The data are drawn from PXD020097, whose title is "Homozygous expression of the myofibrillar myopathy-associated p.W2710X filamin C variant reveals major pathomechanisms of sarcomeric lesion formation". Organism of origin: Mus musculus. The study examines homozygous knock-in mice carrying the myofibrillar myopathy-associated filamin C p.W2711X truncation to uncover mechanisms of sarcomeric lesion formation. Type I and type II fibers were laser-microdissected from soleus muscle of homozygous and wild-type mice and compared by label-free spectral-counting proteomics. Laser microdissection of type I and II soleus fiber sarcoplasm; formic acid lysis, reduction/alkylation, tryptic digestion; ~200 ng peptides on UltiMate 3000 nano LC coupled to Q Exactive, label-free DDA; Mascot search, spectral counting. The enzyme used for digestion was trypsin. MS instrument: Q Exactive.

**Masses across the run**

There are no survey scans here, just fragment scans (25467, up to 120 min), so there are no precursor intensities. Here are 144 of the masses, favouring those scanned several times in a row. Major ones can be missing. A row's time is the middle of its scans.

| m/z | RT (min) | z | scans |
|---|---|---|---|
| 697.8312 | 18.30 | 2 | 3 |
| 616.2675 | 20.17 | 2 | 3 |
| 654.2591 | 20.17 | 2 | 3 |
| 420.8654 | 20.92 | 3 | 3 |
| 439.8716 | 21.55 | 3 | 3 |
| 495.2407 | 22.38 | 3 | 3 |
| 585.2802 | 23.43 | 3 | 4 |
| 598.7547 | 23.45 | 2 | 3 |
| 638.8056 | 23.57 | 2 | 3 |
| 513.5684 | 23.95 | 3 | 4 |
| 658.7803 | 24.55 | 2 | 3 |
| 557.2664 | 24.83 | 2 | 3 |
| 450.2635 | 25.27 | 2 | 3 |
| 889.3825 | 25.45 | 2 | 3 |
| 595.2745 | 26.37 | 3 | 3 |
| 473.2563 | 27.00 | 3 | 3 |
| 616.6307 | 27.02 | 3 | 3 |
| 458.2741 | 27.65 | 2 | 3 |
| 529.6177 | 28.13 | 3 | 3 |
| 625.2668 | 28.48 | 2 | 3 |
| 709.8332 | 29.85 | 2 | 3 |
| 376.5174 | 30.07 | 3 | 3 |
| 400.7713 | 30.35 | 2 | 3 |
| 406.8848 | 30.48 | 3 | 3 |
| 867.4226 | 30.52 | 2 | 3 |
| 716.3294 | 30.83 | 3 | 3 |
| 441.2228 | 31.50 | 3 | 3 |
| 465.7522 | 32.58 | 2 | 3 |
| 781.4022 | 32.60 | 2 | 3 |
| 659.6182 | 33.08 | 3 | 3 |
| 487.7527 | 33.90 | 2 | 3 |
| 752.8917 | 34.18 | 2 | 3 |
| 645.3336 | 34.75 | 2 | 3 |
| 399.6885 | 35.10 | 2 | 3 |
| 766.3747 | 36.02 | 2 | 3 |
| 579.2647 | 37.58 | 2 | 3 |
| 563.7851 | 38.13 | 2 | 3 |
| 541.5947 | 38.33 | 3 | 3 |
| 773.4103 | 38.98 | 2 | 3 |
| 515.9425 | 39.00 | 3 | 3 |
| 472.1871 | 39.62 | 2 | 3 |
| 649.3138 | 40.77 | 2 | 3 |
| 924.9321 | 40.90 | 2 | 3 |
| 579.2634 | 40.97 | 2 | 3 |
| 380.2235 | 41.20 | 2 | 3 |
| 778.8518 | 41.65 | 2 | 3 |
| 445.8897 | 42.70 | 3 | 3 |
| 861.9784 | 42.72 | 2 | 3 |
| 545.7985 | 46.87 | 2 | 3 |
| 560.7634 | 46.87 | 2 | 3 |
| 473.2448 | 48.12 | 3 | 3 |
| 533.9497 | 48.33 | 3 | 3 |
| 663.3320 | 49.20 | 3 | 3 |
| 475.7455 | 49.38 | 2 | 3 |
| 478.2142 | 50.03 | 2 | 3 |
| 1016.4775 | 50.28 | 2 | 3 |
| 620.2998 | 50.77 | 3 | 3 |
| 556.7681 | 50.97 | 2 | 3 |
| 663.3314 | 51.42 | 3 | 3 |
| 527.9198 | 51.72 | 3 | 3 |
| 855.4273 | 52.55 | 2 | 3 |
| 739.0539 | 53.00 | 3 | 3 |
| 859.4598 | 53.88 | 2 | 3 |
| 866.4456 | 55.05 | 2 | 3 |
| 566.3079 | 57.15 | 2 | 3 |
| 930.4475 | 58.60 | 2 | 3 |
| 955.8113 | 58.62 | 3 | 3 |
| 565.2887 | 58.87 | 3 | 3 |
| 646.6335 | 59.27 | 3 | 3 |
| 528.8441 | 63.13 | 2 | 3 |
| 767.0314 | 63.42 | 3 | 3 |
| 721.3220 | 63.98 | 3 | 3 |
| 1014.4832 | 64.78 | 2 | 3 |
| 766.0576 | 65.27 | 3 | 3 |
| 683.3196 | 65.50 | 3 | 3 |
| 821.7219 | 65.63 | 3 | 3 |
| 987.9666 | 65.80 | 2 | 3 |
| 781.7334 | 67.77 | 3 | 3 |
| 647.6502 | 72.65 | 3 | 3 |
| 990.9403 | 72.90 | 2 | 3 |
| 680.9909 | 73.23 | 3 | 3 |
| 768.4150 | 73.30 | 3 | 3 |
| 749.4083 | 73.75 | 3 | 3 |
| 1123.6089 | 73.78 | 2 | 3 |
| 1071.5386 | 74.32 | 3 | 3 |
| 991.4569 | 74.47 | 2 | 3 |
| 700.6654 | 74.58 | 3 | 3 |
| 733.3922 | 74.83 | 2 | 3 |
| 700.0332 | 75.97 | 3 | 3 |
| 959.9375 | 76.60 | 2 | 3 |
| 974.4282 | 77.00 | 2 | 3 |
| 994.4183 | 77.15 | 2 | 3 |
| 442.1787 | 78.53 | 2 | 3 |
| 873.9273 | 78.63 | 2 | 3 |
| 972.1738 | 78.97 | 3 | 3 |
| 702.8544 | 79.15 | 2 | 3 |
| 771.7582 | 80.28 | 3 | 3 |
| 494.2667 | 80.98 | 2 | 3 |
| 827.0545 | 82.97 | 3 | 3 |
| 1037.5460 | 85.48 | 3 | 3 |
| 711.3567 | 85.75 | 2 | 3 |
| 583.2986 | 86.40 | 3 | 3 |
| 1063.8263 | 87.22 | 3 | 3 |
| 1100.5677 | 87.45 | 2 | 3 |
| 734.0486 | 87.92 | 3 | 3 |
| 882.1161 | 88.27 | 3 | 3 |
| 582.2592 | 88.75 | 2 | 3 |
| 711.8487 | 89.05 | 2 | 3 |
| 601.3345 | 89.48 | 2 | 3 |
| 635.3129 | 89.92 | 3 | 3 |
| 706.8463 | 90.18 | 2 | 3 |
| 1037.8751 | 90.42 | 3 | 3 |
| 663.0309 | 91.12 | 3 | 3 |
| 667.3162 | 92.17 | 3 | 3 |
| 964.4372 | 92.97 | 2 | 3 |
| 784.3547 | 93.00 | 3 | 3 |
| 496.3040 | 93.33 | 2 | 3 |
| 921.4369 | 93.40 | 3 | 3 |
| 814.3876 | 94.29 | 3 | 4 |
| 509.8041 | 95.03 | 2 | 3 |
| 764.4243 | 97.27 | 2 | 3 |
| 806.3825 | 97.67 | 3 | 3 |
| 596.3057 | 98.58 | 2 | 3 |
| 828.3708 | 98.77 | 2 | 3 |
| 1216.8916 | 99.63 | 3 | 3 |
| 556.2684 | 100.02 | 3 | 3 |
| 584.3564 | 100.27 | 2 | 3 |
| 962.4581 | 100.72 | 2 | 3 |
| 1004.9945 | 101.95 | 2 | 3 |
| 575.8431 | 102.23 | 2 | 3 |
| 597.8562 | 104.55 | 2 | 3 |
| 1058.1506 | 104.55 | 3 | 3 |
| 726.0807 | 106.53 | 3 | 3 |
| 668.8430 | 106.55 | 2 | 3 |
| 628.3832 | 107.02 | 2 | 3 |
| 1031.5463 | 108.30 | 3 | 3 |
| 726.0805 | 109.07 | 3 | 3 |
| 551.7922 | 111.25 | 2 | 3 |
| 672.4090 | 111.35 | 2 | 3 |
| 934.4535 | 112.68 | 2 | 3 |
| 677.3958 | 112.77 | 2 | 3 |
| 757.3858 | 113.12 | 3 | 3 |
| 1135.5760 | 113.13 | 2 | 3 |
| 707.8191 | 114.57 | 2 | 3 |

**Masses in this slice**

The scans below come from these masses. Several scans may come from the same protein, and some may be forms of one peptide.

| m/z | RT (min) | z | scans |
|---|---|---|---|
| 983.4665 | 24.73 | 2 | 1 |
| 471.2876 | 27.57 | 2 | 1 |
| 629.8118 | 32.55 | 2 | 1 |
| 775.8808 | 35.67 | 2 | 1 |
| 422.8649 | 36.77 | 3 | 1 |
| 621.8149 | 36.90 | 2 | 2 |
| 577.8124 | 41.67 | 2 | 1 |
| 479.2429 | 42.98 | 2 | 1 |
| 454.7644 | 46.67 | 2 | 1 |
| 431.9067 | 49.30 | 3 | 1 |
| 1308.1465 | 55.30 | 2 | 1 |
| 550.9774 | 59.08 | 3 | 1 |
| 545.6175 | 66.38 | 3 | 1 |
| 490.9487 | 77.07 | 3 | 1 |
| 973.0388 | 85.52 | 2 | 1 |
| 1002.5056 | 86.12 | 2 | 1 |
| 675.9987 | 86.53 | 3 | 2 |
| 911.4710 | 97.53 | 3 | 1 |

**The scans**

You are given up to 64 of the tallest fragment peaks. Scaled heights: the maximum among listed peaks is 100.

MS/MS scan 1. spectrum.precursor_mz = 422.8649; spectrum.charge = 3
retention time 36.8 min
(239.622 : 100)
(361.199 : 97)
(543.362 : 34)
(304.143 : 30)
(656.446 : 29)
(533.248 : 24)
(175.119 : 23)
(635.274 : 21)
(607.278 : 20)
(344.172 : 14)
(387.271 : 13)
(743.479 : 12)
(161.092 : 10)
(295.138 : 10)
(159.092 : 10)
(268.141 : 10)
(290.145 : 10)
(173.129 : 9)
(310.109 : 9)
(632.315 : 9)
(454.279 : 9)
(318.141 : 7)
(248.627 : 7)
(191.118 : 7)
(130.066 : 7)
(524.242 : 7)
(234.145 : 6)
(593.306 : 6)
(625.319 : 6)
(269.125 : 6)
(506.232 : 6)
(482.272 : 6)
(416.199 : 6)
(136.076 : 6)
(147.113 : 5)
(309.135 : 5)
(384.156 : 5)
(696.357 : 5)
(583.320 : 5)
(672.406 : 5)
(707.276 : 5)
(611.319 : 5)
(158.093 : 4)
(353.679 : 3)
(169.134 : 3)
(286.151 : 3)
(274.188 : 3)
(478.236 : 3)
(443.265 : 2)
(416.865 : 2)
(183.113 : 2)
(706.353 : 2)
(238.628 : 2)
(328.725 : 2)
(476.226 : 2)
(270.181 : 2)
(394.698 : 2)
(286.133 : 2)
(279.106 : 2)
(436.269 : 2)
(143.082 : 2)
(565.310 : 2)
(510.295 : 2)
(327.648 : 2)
Assigned peaks: y1 175.119, y2 361.199, y3 476.226, y4 533.248, y5 632.315, b2 310.109, b4 506.232, b5 635.274, b5^2 318.141, y1-NH3 158.093, y2-NH3 344.172, b5-H2O^2 309.135, a4 478.236, a5 607.278, precursor-H2O^3 416.865, internal-RPVE 482.272, immonium W 159.092
Possible sequences:
* ERPVEVGDWR with an aluminium ion in place of three protons (+23.958 Da) (unlocalised) - very likely

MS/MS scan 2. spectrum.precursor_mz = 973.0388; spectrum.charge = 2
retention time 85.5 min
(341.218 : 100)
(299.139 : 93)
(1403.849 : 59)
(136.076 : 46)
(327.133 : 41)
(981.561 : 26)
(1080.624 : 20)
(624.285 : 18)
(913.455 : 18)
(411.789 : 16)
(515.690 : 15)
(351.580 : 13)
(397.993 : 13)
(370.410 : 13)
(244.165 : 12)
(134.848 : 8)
Assigned peaks: y2 244.165, y3 341.218, y8 981.561, y9 1080.624, y12 1403.849, b2 327.133, a2 299.139, immonium Y 136.076
Possible sequences:
* YYSQPILVK[Formyl]EIIEPPK - long shot

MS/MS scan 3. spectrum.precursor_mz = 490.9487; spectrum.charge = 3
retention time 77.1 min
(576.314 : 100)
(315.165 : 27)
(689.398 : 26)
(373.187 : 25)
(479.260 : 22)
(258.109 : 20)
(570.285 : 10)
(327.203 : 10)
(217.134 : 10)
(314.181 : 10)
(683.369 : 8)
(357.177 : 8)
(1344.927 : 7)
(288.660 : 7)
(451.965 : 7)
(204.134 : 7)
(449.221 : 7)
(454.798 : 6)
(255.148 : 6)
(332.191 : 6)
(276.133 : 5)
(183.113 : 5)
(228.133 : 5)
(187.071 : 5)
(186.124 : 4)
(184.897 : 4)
Assigned peaks: y2 204.134, y3 332.191, y4 479.260, y5 576.314, y5^2 288.660, y6 689.398, b4 357.177, b6 570.285, b7 683.369, y2-H2O 186.124, y3-H2O 314.181, y3-NH3 315.165, internal-GE 187.071, internal-NL 228.133, internal-GEA 258.109, internal-FQ 276.133, internal-VNL 327.203, internal-PFQ 373.187
Possible sequences:
* VGEAVNLVIPFQGK - near certain

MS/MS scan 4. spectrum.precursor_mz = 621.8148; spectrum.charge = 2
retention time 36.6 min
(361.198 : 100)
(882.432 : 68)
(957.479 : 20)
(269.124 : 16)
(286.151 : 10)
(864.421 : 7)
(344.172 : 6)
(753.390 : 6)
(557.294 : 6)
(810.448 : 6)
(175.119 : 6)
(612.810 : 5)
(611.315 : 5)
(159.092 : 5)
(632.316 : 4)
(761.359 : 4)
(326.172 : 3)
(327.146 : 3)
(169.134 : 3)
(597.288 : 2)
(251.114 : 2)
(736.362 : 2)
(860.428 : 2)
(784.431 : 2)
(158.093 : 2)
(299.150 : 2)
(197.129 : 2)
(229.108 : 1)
Compared with scan 1, this peptide measures about 23.96 Da lighter. Recurring here: that scan's y1, y2 and y5. Moved by the same mass: scan 1's b2 to 286.151, b5 to 611.315.
Assigned peaks: y1 175.119, y2 361.198, y5 632.316, y6 761.359, y7 860.428, y8 957.479, y9^2 557.294, b2 286.151, b5 611.315, b8 882.432, y1-NH3 158.093, y2-NH3 344.172, b2-NH3 269.124, b8-H2O 864.421, precursor-H2O^2 612.810, internal-PV-CO 169.134, internal-PV 197.129, internal-PVE 326.172, internal-PVEVGD 597.288, immonium W 159.092
Possible sequences:
* ERPVEVGDWR - near certain

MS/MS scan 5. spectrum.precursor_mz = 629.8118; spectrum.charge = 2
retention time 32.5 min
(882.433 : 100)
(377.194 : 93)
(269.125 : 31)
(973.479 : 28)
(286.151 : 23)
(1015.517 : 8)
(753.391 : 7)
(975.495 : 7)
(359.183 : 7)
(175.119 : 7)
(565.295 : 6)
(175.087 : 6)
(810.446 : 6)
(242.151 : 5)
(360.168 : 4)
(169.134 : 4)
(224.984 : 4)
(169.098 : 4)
Assigned peaks: y1 175.119, y2 377.194, y8 973.479, y9^2 565.295, b2 286.151, b8 882.433, y2-H2O 359.183, y2-NH3 360.168, b2-NH3 269.125
Possible sequences:
* ERPVEVGDW[Oxidation]R - toss-up

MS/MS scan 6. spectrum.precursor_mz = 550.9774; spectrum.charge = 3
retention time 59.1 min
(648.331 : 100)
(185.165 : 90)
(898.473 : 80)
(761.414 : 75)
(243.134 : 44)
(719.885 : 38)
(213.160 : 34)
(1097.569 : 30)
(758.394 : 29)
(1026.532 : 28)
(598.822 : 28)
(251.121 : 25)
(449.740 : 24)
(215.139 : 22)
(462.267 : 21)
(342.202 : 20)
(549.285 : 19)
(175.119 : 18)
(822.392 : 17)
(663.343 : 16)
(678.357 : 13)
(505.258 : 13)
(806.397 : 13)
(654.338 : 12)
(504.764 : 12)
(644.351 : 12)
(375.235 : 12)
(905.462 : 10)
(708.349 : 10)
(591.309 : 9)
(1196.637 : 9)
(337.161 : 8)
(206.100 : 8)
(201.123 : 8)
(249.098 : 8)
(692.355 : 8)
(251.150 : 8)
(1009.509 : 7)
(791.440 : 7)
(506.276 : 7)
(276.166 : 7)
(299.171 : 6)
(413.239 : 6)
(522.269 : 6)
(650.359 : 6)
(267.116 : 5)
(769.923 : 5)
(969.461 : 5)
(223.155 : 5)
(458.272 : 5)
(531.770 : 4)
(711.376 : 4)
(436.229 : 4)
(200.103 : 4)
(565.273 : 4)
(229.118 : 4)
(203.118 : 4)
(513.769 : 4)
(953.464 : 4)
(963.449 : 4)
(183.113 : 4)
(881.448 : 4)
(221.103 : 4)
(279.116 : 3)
Assigned peaks: y1 175.119, y3 375.235, y4 462.267, y5 591.309, y6 648.331, y7 761.414, y8 898.473, y8^2 449.740, y9 1026.532, y9^2 513.769, y10 1097.569, y10^2 549.285, y11 1196.637, y11^2 598.822, y12^2 663.343, y13^2 719.885, b2 213.160, y8-NH3 881.448, y9-NH3 1009.509, y9-H2O^2 504.764, y9-NH3^2 505.258, y12-H2O^2 654.338, y13-NH3^2 711.376, a2 185.165, internal-TV-H2O 183.113, internal-AQ 200.103, internal-TV 201.123, internal-LE-CO 215.139, internal-HL-CO 223.155, internal-EV 229.118, internal-LE 243.134, internal-HL 251.150, internal-VAQ 299.171, internal-AQH 337.161, internal-VLE 342.202, internal-LEVA 413.239, internal-VAQH 436.229
Possible sequences:
* LVLEVAQHLGESTVR - near certain
Further peaks fit a co-eluting peptide: MFNWM[Oxidation]VTR (2+, m/z 550.75): y2 276.166, b2 279.116, y4 522.269, y5 708.349, y6 822.392, y7 969.461

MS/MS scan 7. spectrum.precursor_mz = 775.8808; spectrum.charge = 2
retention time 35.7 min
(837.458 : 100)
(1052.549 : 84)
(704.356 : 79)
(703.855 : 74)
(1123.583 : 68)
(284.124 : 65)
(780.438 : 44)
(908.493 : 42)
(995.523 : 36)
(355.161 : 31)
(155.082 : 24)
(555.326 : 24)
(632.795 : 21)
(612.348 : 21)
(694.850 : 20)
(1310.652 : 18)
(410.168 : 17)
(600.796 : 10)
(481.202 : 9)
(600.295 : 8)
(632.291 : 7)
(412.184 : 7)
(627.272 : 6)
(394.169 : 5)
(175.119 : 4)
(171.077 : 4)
Assigned peaks: y1 175.119, y5 555.326, y6 612.348, y8 780.438, y9 837.458, y10 908.493, y11 995.523, y12 1052.549, y13 1123.583, y16^2 703.855, y16-H2O^2 694.850, b5-H2O 410.168, b6-H2O 481.202, internal-PG 155.082, internal-P[Oxidation]G 171.077, internal-PGE 284.124, internal-PGEA 355.161, internal-PGEAG 412.184, y16^2 iso1 704.356
Possible sequences:
* GSPGEAGSAGPAGPP[Oxidation]GLR - likely

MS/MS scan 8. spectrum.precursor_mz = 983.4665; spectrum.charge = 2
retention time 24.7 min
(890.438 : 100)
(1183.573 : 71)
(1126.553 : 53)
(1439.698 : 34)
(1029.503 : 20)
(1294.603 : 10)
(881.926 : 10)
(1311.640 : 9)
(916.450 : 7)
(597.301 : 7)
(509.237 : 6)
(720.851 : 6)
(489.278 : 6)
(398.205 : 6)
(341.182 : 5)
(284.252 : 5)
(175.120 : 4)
Assigned peaks: y1 175.120, y4 489.278, y9 916.450, y10 1029.503, y11 1126.553, y12 1183.573, y13 1311.640, y15 1439.698, y19^2 890.438, y13-NH3 1294.603, y19-NH3^2 881.926, b6-H2O 509.237, internal-PGSV 341.182, internal-PGSVG 398.205
Possible sequences:
* GEPGSVGAQGPP[Oxidation]GPSGEEGKR - toss-up

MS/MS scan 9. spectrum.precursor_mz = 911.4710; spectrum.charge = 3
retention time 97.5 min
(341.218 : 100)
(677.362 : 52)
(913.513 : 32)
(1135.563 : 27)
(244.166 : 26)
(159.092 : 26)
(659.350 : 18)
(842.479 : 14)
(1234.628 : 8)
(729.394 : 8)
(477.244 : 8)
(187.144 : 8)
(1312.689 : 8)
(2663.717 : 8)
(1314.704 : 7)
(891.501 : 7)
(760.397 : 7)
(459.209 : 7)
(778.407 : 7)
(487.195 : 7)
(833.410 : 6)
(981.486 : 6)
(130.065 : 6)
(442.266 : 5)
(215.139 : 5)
Assigned peaks: y2 244.166, y3 341.218, y4 442.266, y6 729.394, y7 842.479, y8 913.513, y12 1312.689, b5 477.244, b7 677.362, b8 778.407, b9 891.501, b11 1135.563, b12 1234.628, b7-H2O 659.350, b8-H2O 760.397, internal-TI-CO 187.144, internal-TI 215.139, internal-TIED 459.209, internal-WGEN 487.195, immonium W 159.092
Possible sequences:
* PGPPQTVTIEDVWGENVALTWTPPK - near certain

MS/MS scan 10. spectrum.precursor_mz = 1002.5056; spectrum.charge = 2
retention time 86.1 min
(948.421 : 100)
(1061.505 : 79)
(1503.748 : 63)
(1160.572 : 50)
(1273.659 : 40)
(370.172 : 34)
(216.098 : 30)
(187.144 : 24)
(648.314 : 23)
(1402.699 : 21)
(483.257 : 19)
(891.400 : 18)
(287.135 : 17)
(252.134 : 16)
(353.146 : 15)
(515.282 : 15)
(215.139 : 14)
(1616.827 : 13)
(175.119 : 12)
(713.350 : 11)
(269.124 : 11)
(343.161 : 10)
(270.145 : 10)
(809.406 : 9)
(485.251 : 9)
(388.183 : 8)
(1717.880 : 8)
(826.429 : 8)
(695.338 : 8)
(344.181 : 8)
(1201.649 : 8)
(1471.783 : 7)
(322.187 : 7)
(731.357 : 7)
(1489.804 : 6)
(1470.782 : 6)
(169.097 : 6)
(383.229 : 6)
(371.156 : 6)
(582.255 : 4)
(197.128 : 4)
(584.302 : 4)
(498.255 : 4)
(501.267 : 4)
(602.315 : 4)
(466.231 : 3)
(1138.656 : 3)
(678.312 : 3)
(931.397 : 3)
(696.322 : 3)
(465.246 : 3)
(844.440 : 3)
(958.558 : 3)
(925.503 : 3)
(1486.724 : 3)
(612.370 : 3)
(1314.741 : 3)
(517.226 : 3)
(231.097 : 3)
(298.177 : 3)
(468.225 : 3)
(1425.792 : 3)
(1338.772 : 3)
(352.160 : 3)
Assigned peaks: y1 175.119, y2 322.187, y3 485.251, y4 648.314, y6 891.400, y7 948.421, y8 1061.505, y9 1160.572, y10 1273.659, y11 1402.699, y12 1503.748, y13 1616.827, y14 1717.880, b2 216.098, b3 287.135, b4 388.183, b5 501.267, b6 602.315, b7 731.357, b8 844.440, y3-NH3 468.225, y7-NH3 931.397, y12-NH3 1486.724, b3-H2O 269.124, b4-H2O 370.172, b4-NH3 371.156, b5-H2O 483.257, b6-H2O 584.302, b7-H2O 713.350, b8-H2O 826.429, b9-H2O 925.503, internal-TI-CO 187.144, internal-TI-H2O 197.128, internal-TI 215.139, internal-TE 231.097, internal-ITE 344.181
Possible sequences:
* TNATITELVIGNEYYFR - near certain

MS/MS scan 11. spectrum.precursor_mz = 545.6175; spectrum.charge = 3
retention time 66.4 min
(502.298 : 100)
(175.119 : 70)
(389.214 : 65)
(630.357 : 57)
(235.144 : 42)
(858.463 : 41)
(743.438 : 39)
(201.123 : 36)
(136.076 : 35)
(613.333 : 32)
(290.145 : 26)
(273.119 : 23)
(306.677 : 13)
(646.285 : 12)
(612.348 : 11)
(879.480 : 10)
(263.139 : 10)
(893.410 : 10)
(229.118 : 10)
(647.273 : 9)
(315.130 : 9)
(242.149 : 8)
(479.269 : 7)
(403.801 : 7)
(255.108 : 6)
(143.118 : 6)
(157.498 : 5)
Assigned peaks: y1 175.119, y2 290.145, y3 389.214, y4 502.298, y5 630.357, y6 743.438, y7 858.463, b2 263.139, y2-NH3 273.119, y5-H2O 612.348, y5-NH3 613.333, y5-H2O^2 306.677, b6-H2O 646.285, b6-NH3 647.273, a2 235.144, internal-SI 201.123, internal-VE 229.118, internal-IQ 242.149, internal-ENA 315.130, immonium Y 136.076
Possible sequences:
* YVENASIDIQIVDR - near certain

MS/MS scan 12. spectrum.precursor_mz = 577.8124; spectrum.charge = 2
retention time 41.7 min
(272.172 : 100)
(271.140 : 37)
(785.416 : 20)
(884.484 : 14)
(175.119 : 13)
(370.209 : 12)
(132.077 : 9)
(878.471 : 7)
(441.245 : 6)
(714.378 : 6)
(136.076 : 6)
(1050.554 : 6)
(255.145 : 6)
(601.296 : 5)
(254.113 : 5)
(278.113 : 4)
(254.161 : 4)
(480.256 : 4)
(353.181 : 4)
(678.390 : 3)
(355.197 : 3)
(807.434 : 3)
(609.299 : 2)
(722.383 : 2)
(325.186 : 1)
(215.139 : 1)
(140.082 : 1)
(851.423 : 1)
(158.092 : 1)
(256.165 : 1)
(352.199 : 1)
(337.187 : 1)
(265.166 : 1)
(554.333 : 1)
Assigned peaks: y1 175.119, y2 272.172, y5 601.296, y6 714.378, y7 785.416, y8 884.484, b2 271.140, b3 370.209, b4 441.245, b5 554.333, y1-NH3 158.092, y2-H2O 254.161, y2-NH3 255.145, b2-NH3 254.113, b3-H2O 352.199, b3-NH3 353.181
Possible sequences:
* [Formyl]-NKVAIVDDPR - likely
* NK[Formyl]VAIVDDPR - long shot
The fragments leave the site open.

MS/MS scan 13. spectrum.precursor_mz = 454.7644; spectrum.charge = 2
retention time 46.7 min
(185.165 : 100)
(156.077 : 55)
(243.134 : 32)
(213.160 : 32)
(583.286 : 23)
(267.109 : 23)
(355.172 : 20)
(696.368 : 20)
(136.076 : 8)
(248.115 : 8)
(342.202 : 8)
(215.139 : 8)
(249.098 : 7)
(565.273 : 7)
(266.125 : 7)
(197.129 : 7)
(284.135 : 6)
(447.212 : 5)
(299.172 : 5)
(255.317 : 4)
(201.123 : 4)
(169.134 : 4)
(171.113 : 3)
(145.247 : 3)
Against scan 6, this peptide measures about 742.40 Da lighter. Shared peaks include that scan's b2. Moved by the same mass: scan 6's y8 to 156.077 (y1 here), y9 to 284.135 (y2 here), y10 to 355.172 (y3 here).
Assigned peaks: y1 156.077, y2 284.135, y3 355.172, y5 583.286, y6 696.368, b2 213.160, y2-H2O 266.125, y2-NH3 267.109, y5-H2O 565.273, a2 185.165, internal-VA 171.113, internal-LE-CO 215.139, internal-LE 243.134, internal-VAQ 299.172, internal-VLE 342.202
Possible sequences:
* LVLEVAQH - near certain

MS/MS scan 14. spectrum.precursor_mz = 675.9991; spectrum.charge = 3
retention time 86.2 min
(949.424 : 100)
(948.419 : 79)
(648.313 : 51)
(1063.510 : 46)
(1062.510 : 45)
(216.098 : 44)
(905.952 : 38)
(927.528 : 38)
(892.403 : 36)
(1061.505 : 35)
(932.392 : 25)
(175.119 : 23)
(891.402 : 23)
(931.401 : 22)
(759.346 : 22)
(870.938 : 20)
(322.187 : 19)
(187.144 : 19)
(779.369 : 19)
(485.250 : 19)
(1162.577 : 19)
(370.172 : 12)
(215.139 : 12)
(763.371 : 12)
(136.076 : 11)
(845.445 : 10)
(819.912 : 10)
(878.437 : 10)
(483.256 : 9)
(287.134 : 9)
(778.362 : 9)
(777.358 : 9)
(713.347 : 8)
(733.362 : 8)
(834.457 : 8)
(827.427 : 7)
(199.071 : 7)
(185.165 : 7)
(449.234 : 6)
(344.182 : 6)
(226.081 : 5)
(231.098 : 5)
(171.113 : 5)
Compared with scan 10, this peptide measures about 21.98 Da heavier. The peaks in common include scan 10's b3, y1, y2, y3, y4, y6, y7 and y8.
Assigned peaks: y1 175.119, y2 322.187, y3 485.250, y4 648.313, y5 777.358, y6 891.402, y7 948.419, y8 1061.505, y12^2 763.371, y13^2 819.912, y15^2 905.952, b2 216.098, b3 287.134, y5-H2O 759.346, y7-NH3 931.401, b2-NH3 199.071, b4-H2O 370.172, b5-H2O 483.256, internal-IG 171.113, internal-TI-CO 187.144, internal-TI 215.139, immonium Y 136.076, y5 iso1 778.362, y8 iso1 1062.510, y8 iso2 1063.510
Possible sequences:
* TNATITELVIGNEYYFR + a sodium ion in place of a proton (+21.982 Da) (site open) - very likely

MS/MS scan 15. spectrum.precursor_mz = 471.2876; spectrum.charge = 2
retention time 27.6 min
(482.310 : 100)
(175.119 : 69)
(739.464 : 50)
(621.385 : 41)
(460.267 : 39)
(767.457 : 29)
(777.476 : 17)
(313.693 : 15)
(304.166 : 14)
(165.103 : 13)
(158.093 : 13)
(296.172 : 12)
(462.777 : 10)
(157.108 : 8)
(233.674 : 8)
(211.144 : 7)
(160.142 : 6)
Assigned peaks: y1 175.119, y4 482.310, b2 304.166, b3 460.267, b6 767.457, y1-H2O 157.108, y1-NH3 158.093, y5-NH3 621.385, y6-NH3 777.476, a6 739.464, precursor-NH3^2 462.777, internal-PL 211.144
Possible sequences:
* FK[Formyl]RPPLR - very likely

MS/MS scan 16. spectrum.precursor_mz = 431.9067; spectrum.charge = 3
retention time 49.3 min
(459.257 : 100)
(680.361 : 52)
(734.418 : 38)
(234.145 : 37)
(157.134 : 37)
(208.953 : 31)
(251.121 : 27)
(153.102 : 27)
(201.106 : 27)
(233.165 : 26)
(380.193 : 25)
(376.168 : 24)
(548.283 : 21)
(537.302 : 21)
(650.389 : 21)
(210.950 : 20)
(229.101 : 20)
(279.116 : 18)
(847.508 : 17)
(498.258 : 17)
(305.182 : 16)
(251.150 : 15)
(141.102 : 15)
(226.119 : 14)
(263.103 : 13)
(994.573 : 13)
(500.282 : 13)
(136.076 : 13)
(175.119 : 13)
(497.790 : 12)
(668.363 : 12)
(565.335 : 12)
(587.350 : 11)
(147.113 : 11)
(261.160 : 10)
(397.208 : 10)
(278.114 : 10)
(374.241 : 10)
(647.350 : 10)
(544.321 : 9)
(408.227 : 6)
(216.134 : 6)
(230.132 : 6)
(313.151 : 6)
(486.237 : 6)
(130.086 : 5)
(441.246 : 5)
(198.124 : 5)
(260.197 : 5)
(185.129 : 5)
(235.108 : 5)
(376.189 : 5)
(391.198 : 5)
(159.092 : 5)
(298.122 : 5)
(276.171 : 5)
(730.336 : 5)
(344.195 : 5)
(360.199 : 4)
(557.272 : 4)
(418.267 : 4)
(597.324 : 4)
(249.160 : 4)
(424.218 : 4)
Assigned peaks: y1 147.113, y2 234.145, y4 459.257, y4^2 230.132, y5 587.350, y6 734.418, y7 847.508, y8 994.573, y8^2 497.790, y10^3 408.227, y1-NH3 130.086, y2-H2O 216.134, y3-H2O 344.195, y4-H2O 441.246, a2 141.102, internal-PQS 313.151, internal-PMF 376.168
Possible sequences:
* APMFIFKPQSK - near certain

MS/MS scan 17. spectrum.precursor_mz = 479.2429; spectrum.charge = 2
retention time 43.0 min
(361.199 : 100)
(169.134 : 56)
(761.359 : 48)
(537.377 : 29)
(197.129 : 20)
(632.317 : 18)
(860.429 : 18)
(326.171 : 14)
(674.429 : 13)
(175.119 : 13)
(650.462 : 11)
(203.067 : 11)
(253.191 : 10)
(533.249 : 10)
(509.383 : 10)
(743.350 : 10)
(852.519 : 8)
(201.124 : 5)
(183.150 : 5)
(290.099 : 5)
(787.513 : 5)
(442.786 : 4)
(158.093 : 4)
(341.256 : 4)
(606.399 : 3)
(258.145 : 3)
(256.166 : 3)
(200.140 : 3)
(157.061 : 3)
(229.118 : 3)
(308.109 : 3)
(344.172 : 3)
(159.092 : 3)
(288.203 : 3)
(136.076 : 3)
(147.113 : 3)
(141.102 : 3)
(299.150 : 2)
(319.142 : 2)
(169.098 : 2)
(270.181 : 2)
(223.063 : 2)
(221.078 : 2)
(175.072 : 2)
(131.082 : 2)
Compared with scan 4, this peptide measures about 285.14 Da lighter. Shared peaks include that scan's y1, y2, y5, y6 and y7. Shifted by that mass: scan 4's b5 to 326.171 (b3 here).
Assigned peaks: y1 175.119, y2 361.199, y4 533.249, y5 632.317, y6 761.359, y7 860.429, b2 197.129, b3 326.171, y1-NH3 158.093, y2-NH3 344.172, y6-H2O 743.350, a2 169.134, internal-VE-CO 201.124, internal-VE 229.118, immonium W 159.092
Possible sequences:
* PVEVGDWR - near certain

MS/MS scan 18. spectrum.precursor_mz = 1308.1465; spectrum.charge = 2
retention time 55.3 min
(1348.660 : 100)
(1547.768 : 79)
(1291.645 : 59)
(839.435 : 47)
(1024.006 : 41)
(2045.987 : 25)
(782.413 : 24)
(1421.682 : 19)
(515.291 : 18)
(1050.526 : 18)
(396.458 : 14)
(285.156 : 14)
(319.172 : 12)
Assigned peaks: y3 319.172, y5 515.291, y8 782.413, y9 839.435, y11 1050.526, y14 1291.645, y15 1348.660, y18 1547.768, y24 2045.987, b17 1421.682, internal-NGI 285.156
Possible sequences:
* GENGIVGPTGSVGAAGPSGPNGPP[Oxidation]GPVGSR - long shot

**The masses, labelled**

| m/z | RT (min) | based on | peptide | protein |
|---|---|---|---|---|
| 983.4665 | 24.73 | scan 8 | GEPGSVGAQGPP[Oxidation]GPSGEEGKR (only a guess) | Col1a2, if the peptide is right |
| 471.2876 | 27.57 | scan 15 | FK[Formyl]RPPLR | Tnni1 (or a close relative) |
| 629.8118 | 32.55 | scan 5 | ERPVEVGDW[Oxidation]R (only a guess) | Tnni1, if the peptide is right |
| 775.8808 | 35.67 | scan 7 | GSPGEAGSAGPAGPP[Oxidation]GLR (uncertain) | Col1a2, if the peptide is right |
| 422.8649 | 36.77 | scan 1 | ERPVEVGDWR + an aluminium ion in place of three protons (+23.958 Da) (site open) | Tnni1 |
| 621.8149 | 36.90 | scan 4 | ERPVEVGDWR | Tnni1 |
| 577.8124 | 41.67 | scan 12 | [Formyl]-NKVAIVDDPR (site uncertain) | Mybpc1 |
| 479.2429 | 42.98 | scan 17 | PVEVGDWR | Tnni1 |
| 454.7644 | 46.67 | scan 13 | LVLEVAQH | Atp5f1b |
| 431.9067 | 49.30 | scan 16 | APMFIFKPQSK | Myot |
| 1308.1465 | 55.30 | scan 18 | GENGIVGPTGSVGAAGPSGPNGPP[Oxidation]GPVGSR (only a guess) | Col1a2, if the peptide is right |
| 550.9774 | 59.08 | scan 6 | LVLEVAQHLGESTVR | Atp5f1b |
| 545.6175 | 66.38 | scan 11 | YVENASIDIQIVDR | Mybpc1 |
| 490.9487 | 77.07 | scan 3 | VGEAVNLVIPFQGK | Mybpc1 |
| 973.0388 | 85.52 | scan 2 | YYSQPILVK[Formyl]EIIEPPK (only a guess) | Mybpc1, if the peptide is right |
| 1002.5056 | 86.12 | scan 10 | TNATITELVIGNEYYFR | Mybpc1 |
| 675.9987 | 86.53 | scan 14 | TNATITELVIGNEYYFR and a sodium ion in place of a proton (+21.982 Da), position not fixed by the fragments | Mybpc1 |
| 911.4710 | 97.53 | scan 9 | PGPPQTVTIEDVWGENVALTWTPPK | Mybpc1 |

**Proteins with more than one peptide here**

- Scans 1, 4, 15 and 17: 3 peptides of Troponin I, slow skeletal muscle (Tnni1, Q9WUZ5). These scans cover residues 108-114 and 153-162 of its 187 residues. 1 of the peptides could also come from a close relative. Scan 5 may belong here too.
- Scans 3, 9, 10, 11, 12 and 14: 5 peptides of Myosin-binding protein C, slow-type (Mybpc1, Q6P6L5). These scans cover residues 836-849, 901-939, 971-987 and 1066-1075 of its 1124 residues. Scan 2 may belong here too.
- Scans 6 and 13: 2 peptides of ATP synthase F(1) complex catalytic subunit beta, mitochondrial (Atp5f1b, P56480). These scans cover residues 95-109 of its 529 residues.